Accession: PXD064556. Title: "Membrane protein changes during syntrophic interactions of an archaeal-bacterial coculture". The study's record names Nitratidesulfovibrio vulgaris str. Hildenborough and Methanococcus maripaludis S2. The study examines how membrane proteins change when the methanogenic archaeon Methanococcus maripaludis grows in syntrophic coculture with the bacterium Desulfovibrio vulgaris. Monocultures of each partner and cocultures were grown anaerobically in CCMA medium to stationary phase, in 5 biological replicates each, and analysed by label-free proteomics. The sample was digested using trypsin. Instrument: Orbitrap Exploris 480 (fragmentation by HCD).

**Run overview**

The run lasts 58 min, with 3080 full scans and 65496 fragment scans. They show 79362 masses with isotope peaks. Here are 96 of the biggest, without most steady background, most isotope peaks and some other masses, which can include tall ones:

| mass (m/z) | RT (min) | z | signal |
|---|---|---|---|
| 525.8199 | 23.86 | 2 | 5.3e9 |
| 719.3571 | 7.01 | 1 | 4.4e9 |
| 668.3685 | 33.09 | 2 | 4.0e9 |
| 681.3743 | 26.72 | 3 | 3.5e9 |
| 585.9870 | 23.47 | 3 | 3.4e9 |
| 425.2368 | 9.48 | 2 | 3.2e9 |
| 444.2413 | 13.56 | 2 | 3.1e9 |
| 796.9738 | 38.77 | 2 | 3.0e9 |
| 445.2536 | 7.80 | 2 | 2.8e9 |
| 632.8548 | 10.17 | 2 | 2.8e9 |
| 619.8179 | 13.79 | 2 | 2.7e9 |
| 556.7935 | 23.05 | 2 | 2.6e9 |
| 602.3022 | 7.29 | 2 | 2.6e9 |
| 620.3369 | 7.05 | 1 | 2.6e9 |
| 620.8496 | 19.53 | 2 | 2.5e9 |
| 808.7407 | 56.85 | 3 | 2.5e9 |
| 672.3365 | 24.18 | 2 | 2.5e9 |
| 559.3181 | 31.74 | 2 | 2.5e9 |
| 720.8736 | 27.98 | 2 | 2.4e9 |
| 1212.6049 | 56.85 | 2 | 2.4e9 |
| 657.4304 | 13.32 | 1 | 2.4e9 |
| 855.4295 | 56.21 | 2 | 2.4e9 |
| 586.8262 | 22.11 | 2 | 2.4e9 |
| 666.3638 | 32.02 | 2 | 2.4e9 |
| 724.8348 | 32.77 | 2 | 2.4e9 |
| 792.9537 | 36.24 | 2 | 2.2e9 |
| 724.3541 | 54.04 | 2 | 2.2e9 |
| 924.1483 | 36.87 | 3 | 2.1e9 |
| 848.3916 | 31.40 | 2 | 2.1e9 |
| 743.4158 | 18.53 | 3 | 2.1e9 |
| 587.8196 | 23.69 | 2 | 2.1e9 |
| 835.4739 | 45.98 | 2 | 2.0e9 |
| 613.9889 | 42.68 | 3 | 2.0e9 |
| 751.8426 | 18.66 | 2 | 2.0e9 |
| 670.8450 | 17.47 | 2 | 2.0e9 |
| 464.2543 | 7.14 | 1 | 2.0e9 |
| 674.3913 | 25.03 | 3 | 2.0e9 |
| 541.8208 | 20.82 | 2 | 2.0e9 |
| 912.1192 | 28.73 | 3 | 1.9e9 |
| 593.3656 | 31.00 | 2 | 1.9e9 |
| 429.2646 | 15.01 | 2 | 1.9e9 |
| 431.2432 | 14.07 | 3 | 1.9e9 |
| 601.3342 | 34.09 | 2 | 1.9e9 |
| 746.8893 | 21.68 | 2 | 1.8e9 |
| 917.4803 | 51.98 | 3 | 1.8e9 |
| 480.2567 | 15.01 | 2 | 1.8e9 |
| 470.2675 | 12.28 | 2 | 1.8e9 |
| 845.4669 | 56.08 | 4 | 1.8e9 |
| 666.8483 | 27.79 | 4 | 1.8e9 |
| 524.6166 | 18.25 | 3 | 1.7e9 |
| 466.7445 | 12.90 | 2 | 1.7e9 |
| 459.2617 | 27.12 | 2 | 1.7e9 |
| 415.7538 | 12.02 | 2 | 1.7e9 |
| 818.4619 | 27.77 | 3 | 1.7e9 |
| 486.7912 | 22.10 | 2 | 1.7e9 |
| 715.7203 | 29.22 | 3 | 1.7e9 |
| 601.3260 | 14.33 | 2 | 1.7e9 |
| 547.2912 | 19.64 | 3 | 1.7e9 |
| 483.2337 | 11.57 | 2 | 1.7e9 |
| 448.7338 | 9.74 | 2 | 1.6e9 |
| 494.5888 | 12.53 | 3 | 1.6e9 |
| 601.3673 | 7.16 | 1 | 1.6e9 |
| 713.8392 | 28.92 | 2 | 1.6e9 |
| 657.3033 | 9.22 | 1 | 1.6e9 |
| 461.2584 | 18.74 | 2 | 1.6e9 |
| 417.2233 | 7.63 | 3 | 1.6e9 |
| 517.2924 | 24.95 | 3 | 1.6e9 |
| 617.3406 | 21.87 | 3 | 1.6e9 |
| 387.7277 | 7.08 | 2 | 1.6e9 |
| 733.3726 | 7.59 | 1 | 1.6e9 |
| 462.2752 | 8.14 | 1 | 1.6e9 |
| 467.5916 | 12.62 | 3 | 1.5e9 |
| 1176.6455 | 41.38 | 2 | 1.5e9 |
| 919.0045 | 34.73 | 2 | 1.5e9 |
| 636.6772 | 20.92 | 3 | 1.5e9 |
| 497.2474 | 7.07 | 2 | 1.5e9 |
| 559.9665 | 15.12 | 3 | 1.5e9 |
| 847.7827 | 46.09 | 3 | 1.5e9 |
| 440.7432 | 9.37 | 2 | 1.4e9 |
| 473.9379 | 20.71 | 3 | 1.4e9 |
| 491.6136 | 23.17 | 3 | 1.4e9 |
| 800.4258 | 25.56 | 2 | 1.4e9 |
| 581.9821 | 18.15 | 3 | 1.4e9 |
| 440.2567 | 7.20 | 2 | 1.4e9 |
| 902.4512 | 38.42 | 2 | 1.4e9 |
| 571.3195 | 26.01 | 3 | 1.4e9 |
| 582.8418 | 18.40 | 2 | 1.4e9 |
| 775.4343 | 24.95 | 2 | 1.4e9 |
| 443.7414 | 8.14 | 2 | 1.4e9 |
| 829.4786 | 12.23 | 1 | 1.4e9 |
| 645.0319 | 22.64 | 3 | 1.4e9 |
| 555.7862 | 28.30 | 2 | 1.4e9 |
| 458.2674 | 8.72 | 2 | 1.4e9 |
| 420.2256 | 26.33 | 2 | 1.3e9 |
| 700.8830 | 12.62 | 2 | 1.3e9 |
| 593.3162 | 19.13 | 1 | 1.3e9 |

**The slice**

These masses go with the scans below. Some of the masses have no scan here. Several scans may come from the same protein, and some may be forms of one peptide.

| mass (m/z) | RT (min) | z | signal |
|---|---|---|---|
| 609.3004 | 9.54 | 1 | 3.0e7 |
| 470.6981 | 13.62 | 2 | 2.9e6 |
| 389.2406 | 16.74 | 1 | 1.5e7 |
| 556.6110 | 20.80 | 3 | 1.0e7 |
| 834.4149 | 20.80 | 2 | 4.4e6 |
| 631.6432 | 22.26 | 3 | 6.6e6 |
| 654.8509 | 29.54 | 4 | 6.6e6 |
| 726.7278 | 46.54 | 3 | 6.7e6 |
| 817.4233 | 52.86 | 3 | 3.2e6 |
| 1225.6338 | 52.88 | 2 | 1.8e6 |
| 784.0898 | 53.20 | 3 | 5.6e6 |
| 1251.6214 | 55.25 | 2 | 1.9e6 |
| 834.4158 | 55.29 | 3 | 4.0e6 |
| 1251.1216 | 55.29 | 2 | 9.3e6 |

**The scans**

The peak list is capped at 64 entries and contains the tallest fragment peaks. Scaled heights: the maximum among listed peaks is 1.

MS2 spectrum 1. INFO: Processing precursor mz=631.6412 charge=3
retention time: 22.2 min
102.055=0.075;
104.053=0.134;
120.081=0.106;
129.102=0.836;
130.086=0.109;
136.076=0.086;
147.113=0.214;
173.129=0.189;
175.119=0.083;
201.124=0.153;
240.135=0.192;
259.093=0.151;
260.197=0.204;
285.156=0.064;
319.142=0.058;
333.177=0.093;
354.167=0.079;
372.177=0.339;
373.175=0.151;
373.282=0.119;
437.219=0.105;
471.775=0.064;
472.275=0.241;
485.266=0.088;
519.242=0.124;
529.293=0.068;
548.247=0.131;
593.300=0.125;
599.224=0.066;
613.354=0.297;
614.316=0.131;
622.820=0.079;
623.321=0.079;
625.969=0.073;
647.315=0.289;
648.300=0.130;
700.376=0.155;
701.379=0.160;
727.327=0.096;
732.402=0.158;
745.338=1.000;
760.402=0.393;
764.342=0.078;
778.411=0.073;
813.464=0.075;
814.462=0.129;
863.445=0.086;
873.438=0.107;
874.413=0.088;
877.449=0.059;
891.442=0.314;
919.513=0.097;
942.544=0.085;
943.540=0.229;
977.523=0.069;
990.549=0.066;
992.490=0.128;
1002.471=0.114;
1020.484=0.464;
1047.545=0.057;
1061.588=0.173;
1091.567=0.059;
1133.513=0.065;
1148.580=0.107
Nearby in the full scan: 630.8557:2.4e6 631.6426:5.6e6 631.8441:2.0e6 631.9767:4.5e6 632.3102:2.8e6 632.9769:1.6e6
Sequence: DRFEVLMEKPEGEGEK, firm
Protein: Uncharacterized protein (MMP0422, Q6M049)
Ion assignments:
147.113  y1
333.177  y3
519.242  y5
745.338  y7
373.175  y7++
873.438  y8
437.219  y8++
1002.471  y9
1133.513  y10
593.300  y15+++
548.247  b4
647.315  b5
760.402  b6
891.442  b7
1020.484  b8
1148.580  b9
623.321  b10++
129.102  y1-H2O
130.086  y1-NH3
727.327  y7-H2O
874.413  b7-NH3
614.316  b10-H2O++
732.402  a6
863.445  a7
992.490  a8
625.969  parent-NH3+++
102.055  immonium E
104.053  immonium M
120.081  immonium F

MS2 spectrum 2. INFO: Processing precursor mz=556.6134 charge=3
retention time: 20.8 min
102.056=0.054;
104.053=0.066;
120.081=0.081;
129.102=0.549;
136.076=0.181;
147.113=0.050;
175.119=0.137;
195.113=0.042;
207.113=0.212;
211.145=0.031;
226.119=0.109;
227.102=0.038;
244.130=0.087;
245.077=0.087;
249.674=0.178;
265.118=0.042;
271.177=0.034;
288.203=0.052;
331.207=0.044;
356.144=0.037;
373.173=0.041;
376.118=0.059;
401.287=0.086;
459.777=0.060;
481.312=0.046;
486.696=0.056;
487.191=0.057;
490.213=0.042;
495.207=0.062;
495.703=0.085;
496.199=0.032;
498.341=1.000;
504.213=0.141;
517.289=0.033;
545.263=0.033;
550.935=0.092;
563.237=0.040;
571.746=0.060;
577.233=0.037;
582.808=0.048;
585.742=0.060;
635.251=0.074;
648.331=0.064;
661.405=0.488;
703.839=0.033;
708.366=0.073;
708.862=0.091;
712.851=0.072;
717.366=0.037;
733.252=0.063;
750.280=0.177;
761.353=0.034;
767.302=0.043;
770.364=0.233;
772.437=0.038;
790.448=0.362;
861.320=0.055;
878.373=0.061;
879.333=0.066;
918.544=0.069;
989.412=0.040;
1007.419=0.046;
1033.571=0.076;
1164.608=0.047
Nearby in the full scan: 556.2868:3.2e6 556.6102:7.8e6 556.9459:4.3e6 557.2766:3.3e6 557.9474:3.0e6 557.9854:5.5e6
Sequence: KDEMMDKEYPIIR, firm
Protein: Uncharacterized protein (MMP0422, Q6M049)
Ion assignments:
175.119  y1
288.203  y2
401.287  y3
498.341  y4
249.674  y4++
661.405  y5
331.207  y5++
790.448  y6
918.544  y7
459.777  y7++
1033.571  y8
517.289  y8++
1164.608  y9
582.808  y9++
648.331  y10++
712.851  y11++
770.364  y12++
244.130  b2
373.173  b3
504.213  b4
635.251  b5
750.280  b6
878.373  b7
1007.419  b8
585.742  b9++
271.177  y2-NH3
481.312  y4-NH3
772.437  y6-H2O
703.839  y11-H2O++
761.353  y12-H2O++
226.119  b2-H2O
227.102  b2-NH3
356.144  b3-NH3
487.191  b4-NH3
733.252  b6-NH3
989.412  b8-H2O
495.207  b8-H2O++
495.703  b8-NH3++
577.233  b9-NH3++
550.935  parent-NH3+++
211.145  int PI
245.077  int DE
376.118  int DEM
102.056  immonium E
104.053  immonium M
136.076  immonium Y

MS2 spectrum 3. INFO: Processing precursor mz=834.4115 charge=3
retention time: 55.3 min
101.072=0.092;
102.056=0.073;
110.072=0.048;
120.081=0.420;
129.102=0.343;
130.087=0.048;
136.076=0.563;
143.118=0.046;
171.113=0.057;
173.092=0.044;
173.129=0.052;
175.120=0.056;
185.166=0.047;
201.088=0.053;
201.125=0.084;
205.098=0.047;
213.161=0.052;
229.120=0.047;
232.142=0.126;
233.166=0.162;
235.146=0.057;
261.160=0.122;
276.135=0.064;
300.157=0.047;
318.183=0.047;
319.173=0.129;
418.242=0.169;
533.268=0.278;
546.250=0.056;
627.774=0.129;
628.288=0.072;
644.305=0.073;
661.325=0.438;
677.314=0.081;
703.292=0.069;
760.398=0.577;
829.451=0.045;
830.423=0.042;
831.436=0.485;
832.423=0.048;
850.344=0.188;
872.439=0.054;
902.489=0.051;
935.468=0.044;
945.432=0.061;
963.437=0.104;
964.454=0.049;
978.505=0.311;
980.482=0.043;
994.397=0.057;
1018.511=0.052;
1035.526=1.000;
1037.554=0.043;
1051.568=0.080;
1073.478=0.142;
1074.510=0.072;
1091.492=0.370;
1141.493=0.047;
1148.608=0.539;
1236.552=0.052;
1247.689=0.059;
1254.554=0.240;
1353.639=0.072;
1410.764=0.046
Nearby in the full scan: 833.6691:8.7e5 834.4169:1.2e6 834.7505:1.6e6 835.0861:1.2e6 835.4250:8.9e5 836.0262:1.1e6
Sequence: LFTEDDELQYVLGFAVQDVSGR, fair; alternatively IFTEDDELQYVLGFAVQDVSGR, speculative
Protein: Uncharacterized protein (MMP0422, Q6M049)
Ion assignments, taking the likeliest candidate:
175.120  y1
232.142  y2
319.173  y3
418.242  y4
533.268  y5
661.325  y6
760.398  y7
831.436  y8
978.505  y9
1035.526  y10
1148.608  y11
1247.689  y12
1410.764  y13
261.160  b2
850.344  b7
963.437  b8
1091.492  b9
1254.554  b10
1353.639  b11
644.305  y6-NH3
1018.511  y10-NH3
703.292  b6-H2O
945.432  b8-H2O
1073.478  b9-H2O
1236.552  b10-H2O
233.166  a2
143.118  int LG-CO
171.113  int LG
185.166  int VL-CO
205.098  int GF
213.161  int VL
276.135  int GFA
318.183  int LGF
101.072  immonium Q
102.056  immonium E
120.081  immonium F
136.076  immonium Y

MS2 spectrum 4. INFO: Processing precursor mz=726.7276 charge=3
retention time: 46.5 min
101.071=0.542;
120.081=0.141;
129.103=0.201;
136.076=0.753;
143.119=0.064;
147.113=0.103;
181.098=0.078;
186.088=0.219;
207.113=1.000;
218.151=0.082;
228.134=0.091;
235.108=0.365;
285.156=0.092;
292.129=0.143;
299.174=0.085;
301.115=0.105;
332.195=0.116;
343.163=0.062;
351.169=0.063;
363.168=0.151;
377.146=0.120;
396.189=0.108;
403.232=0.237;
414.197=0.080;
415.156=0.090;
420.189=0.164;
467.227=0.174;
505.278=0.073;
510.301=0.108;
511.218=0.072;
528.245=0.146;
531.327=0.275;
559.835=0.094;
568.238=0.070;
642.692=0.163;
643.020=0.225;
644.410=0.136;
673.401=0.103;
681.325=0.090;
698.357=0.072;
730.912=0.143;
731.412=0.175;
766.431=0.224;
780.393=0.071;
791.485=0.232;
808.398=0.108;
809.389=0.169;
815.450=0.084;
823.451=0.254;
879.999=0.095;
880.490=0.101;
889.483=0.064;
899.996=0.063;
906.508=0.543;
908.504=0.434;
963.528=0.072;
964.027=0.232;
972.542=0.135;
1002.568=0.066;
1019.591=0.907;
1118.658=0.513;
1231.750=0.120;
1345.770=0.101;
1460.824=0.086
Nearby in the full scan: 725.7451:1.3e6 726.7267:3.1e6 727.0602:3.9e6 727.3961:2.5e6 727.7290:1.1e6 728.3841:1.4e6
Sequence: unassigned

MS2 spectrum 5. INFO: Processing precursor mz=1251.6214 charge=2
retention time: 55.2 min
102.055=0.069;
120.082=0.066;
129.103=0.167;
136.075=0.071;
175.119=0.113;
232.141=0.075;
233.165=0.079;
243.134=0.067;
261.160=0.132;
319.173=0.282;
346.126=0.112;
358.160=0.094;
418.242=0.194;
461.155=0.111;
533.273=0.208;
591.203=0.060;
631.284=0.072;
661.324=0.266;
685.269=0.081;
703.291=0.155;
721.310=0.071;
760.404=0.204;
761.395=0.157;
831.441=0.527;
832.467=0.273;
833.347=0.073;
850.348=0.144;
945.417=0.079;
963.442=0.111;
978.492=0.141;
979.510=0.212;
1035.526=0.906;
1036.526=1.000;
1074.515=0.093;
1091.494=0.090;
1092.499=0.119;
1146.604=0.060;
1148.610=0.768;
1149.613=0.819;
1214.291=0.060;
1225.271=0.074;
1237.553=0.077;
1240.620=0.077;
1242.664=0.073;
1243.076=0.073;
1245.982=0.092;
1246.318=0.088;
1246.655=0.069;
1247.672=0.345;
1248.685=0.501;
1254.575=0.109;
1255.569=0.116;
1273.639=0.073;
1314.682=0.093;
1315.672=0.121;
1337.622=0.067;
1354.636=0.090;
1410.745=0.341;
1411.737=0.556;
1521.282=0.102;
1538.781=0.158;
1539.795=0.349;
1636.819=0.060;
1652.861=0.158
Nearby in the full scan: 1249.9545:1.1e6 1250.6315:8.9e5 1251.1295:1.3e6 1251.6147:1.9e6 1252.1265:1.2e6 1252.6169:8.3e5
Sequence: LFTEDDELQYVLGFAVQDVSGR as its M+1 isotope, tentative; alternatively IFTEDDELQYVLGFAVQDVSGR as its M+1 isotope, tentative
Protein: Uncharacterized protein (MMP0422, Q6M049)
Ion assignments, taking the likeliest candidate:
175.119  y1
232.141  y2
319.173  y3
418.242  y4
533.273  y5
661.324  y6
760.404  y7
831.441  y8
978.492  y9
1035.526  y10
1148.610  y11
1247.672  y12
1410.745  y13
1538.781  y14
261.160  b2
721.310  b6
850.348  b7
963.442  b8
1091.494  b9
1254.575  b10
761.395  y14-NH3++
703.291  b6-H2O
945.417  b8-H2O
233.165  a2
243.134  int EL
346.126  int TED
358.160  int DEL
461.155  int TEDD
102.055  immonium E
120.082  immonium F
136.075  immonium Y
1036.526  y10 isotope
1092.499  b9 isotope
1149.613  y11 isotope
1248.685  y12 isotope
1255.569  b10 isotope
1411.737  y13 isotope
1539.795  y14 isotope

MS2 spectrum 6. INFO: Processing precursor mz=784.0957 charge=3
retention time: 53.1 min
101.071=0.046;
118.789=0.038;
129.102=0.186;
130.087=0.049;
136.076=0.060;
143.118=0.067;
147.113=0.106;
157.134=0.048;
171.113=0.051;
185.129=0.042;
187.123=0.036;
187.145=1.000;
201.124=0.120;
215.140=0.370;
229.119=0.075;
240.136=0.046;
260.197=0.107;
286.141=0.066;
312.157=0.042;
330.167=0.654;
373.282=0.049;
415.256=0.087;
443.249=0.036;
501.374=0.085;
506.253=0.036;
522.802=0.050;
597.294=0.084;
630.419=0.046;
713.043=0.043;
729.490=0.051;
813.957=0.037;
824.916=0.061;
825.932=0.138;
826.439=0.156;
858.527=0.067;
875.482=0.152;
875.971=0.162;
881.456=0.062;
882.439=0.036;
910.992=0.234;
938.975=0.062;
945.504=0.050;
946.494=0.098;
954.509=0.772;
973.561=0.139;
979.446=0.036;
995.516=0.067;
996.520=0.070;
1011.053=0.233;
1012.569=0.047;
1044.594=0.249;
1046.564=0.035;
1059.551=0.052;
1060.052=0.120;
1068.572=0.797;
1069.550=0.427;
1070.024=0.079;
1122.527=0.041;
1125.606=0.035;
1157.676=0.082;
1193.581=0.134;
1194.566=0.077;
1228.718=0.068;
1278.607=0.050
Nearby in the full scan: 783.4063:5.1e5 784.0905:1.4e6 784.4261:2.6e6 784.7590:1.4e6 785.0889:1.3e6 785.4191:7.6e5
Sequence: none found

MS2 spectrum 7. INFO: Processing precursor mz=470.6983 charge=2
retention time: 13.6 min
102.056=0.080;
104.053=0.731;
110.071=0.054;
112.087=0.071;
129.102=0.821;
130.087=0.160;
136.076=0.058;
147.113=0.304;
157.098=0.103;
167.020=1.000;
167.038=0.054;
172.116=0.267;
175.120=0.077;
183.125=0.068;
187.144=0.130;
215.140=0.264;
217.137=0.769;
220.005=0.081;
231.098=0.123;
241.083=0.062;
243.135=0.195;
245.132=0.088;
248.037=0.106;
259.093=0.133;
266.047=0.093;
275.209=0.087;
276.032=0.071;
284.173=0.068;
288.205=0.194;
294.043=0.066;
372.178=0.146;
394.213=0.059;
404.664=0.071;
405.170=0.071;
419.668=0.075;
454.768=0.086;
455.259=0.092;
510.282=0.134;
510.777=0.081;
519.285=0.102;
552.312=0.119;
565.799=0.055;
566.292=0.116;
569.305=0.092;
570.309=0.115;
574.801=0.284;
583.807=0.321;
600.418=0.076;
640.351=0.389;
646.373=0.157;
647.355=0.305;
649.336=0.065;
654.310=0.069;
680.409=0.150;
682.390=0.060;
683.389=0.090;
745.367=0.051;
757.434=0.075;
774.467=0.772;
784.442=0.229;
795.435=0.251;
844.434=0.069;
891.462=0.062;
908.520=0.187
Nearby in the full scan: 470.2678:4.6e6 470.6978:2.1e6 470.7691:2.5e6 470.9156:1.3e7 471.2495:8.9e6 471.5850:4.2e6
Sequence: unknown

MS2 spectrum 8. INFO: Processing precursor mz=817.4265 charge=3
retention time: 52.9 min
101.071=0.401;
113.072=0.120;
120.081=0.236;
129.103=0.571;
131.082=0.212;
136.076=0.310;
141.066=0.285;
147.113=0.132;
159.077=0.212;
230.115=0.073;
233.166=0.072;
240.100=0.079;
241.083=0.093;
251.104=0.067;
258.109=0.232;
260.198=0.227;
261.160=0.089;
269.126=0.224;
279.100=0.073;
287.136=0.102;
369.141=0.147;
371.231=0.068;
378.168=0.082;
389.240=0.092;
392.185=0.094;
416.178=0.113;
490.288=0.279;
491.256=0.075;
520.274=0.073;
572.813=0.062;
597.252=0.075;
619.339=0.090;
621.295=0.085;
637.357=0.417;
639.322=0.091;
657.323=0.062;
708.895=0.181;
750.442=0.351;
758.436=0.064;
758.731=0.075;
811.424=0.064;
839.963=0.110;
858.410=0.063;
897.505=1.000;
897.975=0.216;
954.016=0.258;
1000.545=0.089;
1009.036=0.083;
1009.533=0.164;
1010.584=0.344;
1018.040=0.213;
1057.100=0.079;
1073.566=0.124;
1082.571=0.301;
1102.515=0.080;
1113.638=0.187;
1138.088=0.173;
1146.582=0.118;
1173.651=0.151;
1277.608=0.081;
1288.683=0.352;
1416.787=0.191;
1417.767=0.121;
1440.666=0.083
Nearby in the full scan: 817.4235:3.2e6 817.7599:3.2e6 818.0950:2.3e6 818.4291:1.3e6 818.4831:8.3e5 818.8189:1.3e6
Sequence: GTQEQIDYVKDYIFLFTELK, good
Protein: Uncharacterized protein (MMP0422, Q6M049)
Ion assignments:
147.113  y1
260.198  y2
389.240  y3
490.288  y4
637.357  y5
750.442  y6
897.505  y7
1010.584  y8
1173.651  y9
1288.683  y10
1416.787  y11
708.895  y11++
758.436  y12++
839.963  y13++
954.016  y15++
1018.040  y16++
1082.571  y17++
159.077  b2
287.136  b3
416.178  b4
657.323  b6
1277.608  b11
1440.666  b12
129.103  y1-H2O
371.231  y3-H2O
1009.036  y16-H2O++
1009.533  y16-NH3++
1073.566  y17-H2O++
1138.088  y18-NH3++
141.066  b2-H2O
269.126  b3-H2O
131.082  a2
811.424  parent-H2O+++
230.115  int TQ
233.166  int IF-CO
240.100  int QE-H2O
251.104  int DY-CO
258.109  int QE
261.160  int IF
279.100  int DY
378.168  int DYV
392.185  int IDY
520.274  int KDYI
101.071  immonium Q
120.081  immonium F
136.076  immonium Y

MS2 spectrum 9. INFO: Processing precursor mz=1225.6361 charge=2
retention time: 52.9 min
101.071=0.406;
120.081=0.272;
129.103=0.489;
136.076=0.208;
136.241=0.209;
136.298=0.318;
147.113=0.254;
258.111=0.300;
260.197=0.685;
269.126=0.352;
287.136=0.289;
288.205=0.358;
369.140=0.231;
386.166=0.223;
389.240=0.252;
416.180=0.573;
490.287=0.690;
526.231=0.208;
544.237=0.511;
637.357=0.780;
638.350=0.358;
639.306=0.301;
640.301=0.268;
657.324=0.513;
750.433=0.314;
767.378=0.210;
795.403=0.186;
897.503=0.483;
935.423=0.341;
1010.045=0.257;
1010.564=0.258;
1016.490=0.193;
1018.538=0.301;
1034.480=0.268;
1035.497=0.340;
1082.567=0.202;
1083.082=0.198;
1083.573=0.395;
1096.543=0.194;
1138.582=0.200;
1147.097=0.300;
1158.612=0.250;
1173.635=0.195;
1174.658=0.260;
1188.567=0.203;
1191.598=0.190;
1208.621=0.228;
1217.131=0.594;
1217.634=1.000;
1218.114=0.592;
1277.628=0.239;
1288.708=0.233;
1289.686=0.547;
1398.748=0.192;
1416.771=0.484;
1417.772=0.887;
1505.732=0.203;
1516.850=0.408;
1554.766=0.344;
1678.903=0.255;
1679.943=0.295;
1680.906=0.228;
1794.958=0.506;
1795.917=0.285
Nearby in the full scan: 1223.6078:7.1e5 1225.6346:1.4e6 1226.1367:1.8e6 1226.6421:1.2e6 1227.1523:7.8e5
Same neutral mass as scan 8, in a different charge state and at about the same time. Shared peaks include that scan's y4, y5, y6, y7, y9, y10, y11 and y17++.
Sequence: GTQEQIDYVKDYIFLFTELK, good
Protein: Uncharacterized protein (MMP0422, Q6M049)
Ion assignments:
147.113  y1
260.197  y2
389.240  y3
490.287  y4
637.357  y5
750.433  y6
897.503  y7
1173.635  y9
1288.708  y10
1416.771  y11
1678.903  y13
1082.567  y17++
287.136  b3
416.180  b4
544.237  b5
657.324  b6
935.423  b8
1034.480  b9
639.306  b11++
129.103  y1-H2O
1398.748  y11-H2O
269.126  b3-H2O
526.231  b5-H2O
640.301  b6-NH3
1795.917  b15-H2O
1217.131  parent-NH3++
258.111  int QE
386.166  int QEQ
101.071  immonium Q
120.081  immonium F
136.076  immonium Y
1217.634  parent-NH3++ isotope

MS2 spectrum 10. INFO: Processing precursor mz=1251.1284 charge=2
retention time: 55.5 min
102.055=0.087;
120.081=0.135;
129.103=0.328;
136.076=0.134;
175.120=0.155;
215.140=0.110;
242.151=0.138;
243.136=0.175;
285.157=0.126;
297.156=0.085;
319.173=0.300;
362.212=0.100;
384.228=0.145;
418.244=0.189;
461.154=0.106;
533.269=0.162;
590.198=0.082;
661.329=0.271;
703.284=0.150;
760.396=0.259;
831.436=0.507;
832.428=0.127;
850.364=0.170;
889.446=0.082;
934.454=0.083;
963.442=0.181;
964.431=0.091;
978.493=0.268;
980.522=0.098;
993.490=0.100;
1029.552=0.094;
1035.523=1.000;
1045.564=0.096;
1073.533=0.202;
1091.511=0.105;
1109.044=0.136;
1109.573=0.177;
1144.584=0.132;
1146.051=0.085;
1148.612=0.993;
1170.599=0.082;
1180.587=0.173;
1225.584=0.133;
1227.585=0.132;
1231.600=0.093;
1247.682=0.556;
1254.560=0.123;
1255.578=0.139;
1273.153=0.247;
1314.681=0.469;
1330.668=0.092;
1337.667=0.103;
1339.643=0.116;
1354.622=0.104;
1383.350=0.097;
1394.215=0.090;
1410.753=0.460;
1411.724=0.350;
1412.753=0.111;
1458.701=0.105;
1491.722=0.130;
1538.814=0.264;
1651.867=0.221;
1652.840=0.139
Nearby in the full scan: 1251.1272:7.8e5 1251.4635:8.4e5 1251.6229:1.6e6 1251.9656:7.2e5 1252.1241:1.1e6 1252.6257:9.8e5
Sequence: LFTEDDELQYVLGFAVQDVSGR, tentative; alternatively IFTEDDELQYVLGFAVQDVSGR, speculative
Protein: Uncharacterized protein (MMP0422, Q6M049)
Ion assignments, taking the likeliest candidate:
175.120  y1
319.173  y3
418.244  y4
533.269  y5
661.329  y6
760.396  y7
831.436  y8
978.493  y9
1035.523  y10
1148.612  y11
1247.682  y12
1410.753  y13
1538.814  y14
1651.867  y15
362.212  b3
850.364  b7
963.442  b8
1091.511  b9
1254.560  b10
703.284  b6-H2O
215.140  int EL-CO
242.151  int LQ
243.136  int EL
461.154  int TEDD
102.055  immonium E
120.081  immonium F
136.076  immonium Y

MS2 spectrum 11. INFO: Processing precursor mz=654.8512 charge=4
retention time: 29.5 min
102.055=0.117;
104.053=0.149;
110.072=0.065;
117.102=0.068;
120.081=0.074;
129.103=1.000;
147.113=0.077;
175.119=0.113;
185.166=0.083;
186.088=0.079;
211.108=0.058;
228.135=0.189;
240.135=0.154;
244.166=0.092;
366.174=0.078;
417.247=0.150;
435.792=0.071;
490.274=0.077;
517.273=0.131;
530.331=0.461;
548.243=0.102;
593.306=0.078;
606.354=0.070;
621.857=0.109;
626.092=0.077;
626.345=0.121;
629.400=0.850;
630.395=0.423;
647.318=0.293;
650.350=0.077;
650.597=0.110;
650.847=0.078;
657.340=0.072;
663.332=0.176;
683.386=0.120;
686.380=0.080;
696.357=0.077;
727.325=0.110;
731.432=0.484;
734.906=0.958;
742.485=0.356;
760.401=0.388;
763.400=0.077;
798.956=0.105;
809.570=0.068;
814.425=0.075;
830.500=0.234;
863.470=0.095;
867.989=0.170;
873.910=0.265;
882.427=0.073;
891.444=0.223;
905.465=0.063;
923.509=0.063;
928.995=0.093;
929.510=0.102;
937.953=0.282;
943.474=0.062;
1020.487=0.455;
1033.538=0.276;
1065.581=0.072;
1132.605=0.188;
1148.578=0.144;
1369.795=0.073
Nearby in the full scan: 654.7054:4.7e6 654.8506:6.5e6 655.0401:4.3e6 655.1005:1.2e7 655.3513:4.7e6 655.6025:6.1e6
Compared with scan 1, the neutral mass is about 723.47 Da heavier. The peaks in common include that scan's b4, b5, b6, b7, b8 and b9. Moved by the same mass, divided by the ion's charge: that scan's y7++ to 734.906 (y13++ here), y8++ to 798.956 (y14++ here).
Sequence: DRFEVLMEKPEGEGEKIVILER, firm
Protein: Uncharacterized protein (MMP0422, Q6M049)
Ion assignments:
175.119  y1
417.247  y3
530.331  y4
629.400  y5
742.485  y6
435.792  y7++
621.857  y11++
686.380  y12++
734.906  y13++
490.274  y13+++
798.956  y14++
863.470  y15++
928.995  y16++
626.092  y21++++
548.243  b4
647.318  b5
760.401  b6
891.444  b7
1020.487  b8
1148.578  b9
873.910  b15++
937.953  b16++
663.332  b17+++
696.357  b18+++
650.350  parent-H2O++++
650.597  parent-NH3++++
102.055  immonium E
104.053  immonium M
120.081  immonium F
626.345  y21++++ isotope
650.847  parent-NH3++++ isotope
Likely co-fragmented peptide: VQVEHPITEVVTGVDIVK (3+), giving y1 147.113, b2 228.135, b5 593.306, y7 731.432, y8 830.500, b9 1033.538, b10 1132.605, y13 1369.795

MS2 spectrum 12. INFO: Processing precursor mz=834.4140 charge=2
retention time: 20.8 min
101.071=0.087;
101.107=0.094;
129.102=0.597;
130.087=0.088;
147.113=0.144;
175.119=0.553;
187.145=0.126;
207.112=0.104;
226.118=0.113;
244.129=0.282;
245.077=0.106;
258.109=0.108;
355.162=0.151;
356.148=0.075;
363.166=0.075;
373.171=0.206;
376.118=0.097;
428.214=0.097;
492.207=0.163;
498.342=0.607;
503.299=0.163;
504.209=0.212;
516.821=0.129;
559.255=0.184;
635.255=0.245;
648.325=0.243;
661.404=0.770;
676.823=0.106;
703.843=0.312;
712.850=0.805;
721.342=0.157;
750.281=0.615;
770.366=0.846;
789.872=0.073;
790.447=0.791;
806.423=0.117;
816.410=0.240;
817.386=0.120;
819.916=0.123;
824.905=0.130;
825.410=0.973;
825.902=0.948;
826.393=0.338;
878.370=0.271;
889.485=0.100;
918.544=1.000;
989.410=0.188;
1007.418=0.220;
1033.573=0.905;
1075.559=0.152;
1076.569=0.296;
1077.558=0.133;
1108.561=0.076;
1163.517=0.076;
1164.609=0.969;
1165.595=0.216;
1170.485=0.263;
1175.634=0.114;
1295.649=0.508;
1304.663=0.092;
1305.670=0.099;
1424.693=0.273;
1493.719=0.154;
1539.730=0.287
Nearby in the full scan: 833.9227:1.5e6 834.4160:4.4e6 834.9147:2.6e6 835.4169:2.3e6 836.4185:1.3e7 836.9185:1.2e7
Same neutral mass as scan 2, in a different charge state and at about the same time. Recurring here: that scan's y5, y6, y7, y8, y9, y10++, y11++ and y12++.
Sequence: KDEMMDKEYPIIR, firm
Protein: Uncharacterized protein (MMP0422, Q6M049)
Ion assignments:
175.119  y1
498.342  y4
661.404  y5
790.447  y6
918.544  y7
1033.573  y8
1164.609  y9
1295.649  y10
648.325  y10++
1424.693  y11
712.850  y11++
1539.730  y12
770.366  y12++
244.129  b2
373.171  b3
504.209  b4
635.255  b5
750.281  b6
878.370  b7
1007.418  b8
1170.485  b9
1493.719  b12
703.843  y11-H2O++
226.118  b2-H2O
355.162  b3-H2O
356.148  b3-NH3
989.410  b8-H2O
101.107  a1
825.410  parent-H2O++
825.902  parent-NH3++
245.077  int DE
376.118  int DEM

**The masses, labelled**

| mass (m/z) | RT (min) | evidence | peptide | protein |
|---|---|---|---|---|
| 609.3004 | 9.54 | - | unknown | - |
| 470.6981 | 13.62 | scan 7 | unknown | - |
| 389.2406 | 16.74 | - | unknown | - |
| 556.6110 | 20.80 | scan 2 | KDEMMDKEYPIIR | Uncharacterized protein (Q6M049) |
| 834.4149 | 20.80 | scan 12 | KDEMMDKEYPIIR | Uncharacterized protein (Q6M049) |
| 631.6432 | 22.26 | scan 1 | DRFEVLMEKPEGEGEK | Uncharacterized protein (Q6M049) |
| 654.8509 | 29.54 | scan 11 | DRFEVLMEKPEGEGEKIVILER | Uncharacterized protein (Q6M049) |
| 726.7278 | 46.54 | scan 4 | unknown | - |
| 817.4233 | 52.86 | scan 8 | GTQEQIDYVKDYIFLFTELK | Uncharacterized protein (Q6M049) |
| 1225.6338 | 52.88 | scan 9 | GTQEQIDYVKDYIFLFTELK | Uncharacterized protein (Q6M049) |
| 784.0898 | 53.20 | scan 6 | unknown | - |
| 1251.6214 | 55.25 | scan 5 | LFTEDDELQYVLGFAVQDVSGR as its M+1 isotope (I or L uncertain) | Uncharacterized protein (Q6M049) |
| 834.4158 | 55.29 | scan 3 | LFTEDDELQYVLGFAVQDVSGR (I or L uncertain) | Uncharacterized protein (Q6M049) |
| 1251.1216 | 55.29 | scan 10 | LFTEDDELQYVLGFAVQDVSGR (I or L uncertain) | Uncharacterized protein (Q6M049) |

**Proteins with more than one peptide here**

- Scans 1, 2, 3, 5, 8, 9, 10, 11 and 12: 5 peptides of Uncharacterized protein (MMP0422, Q6M049). These scans cover residues 50-82 and 101-144 of its 150 residues.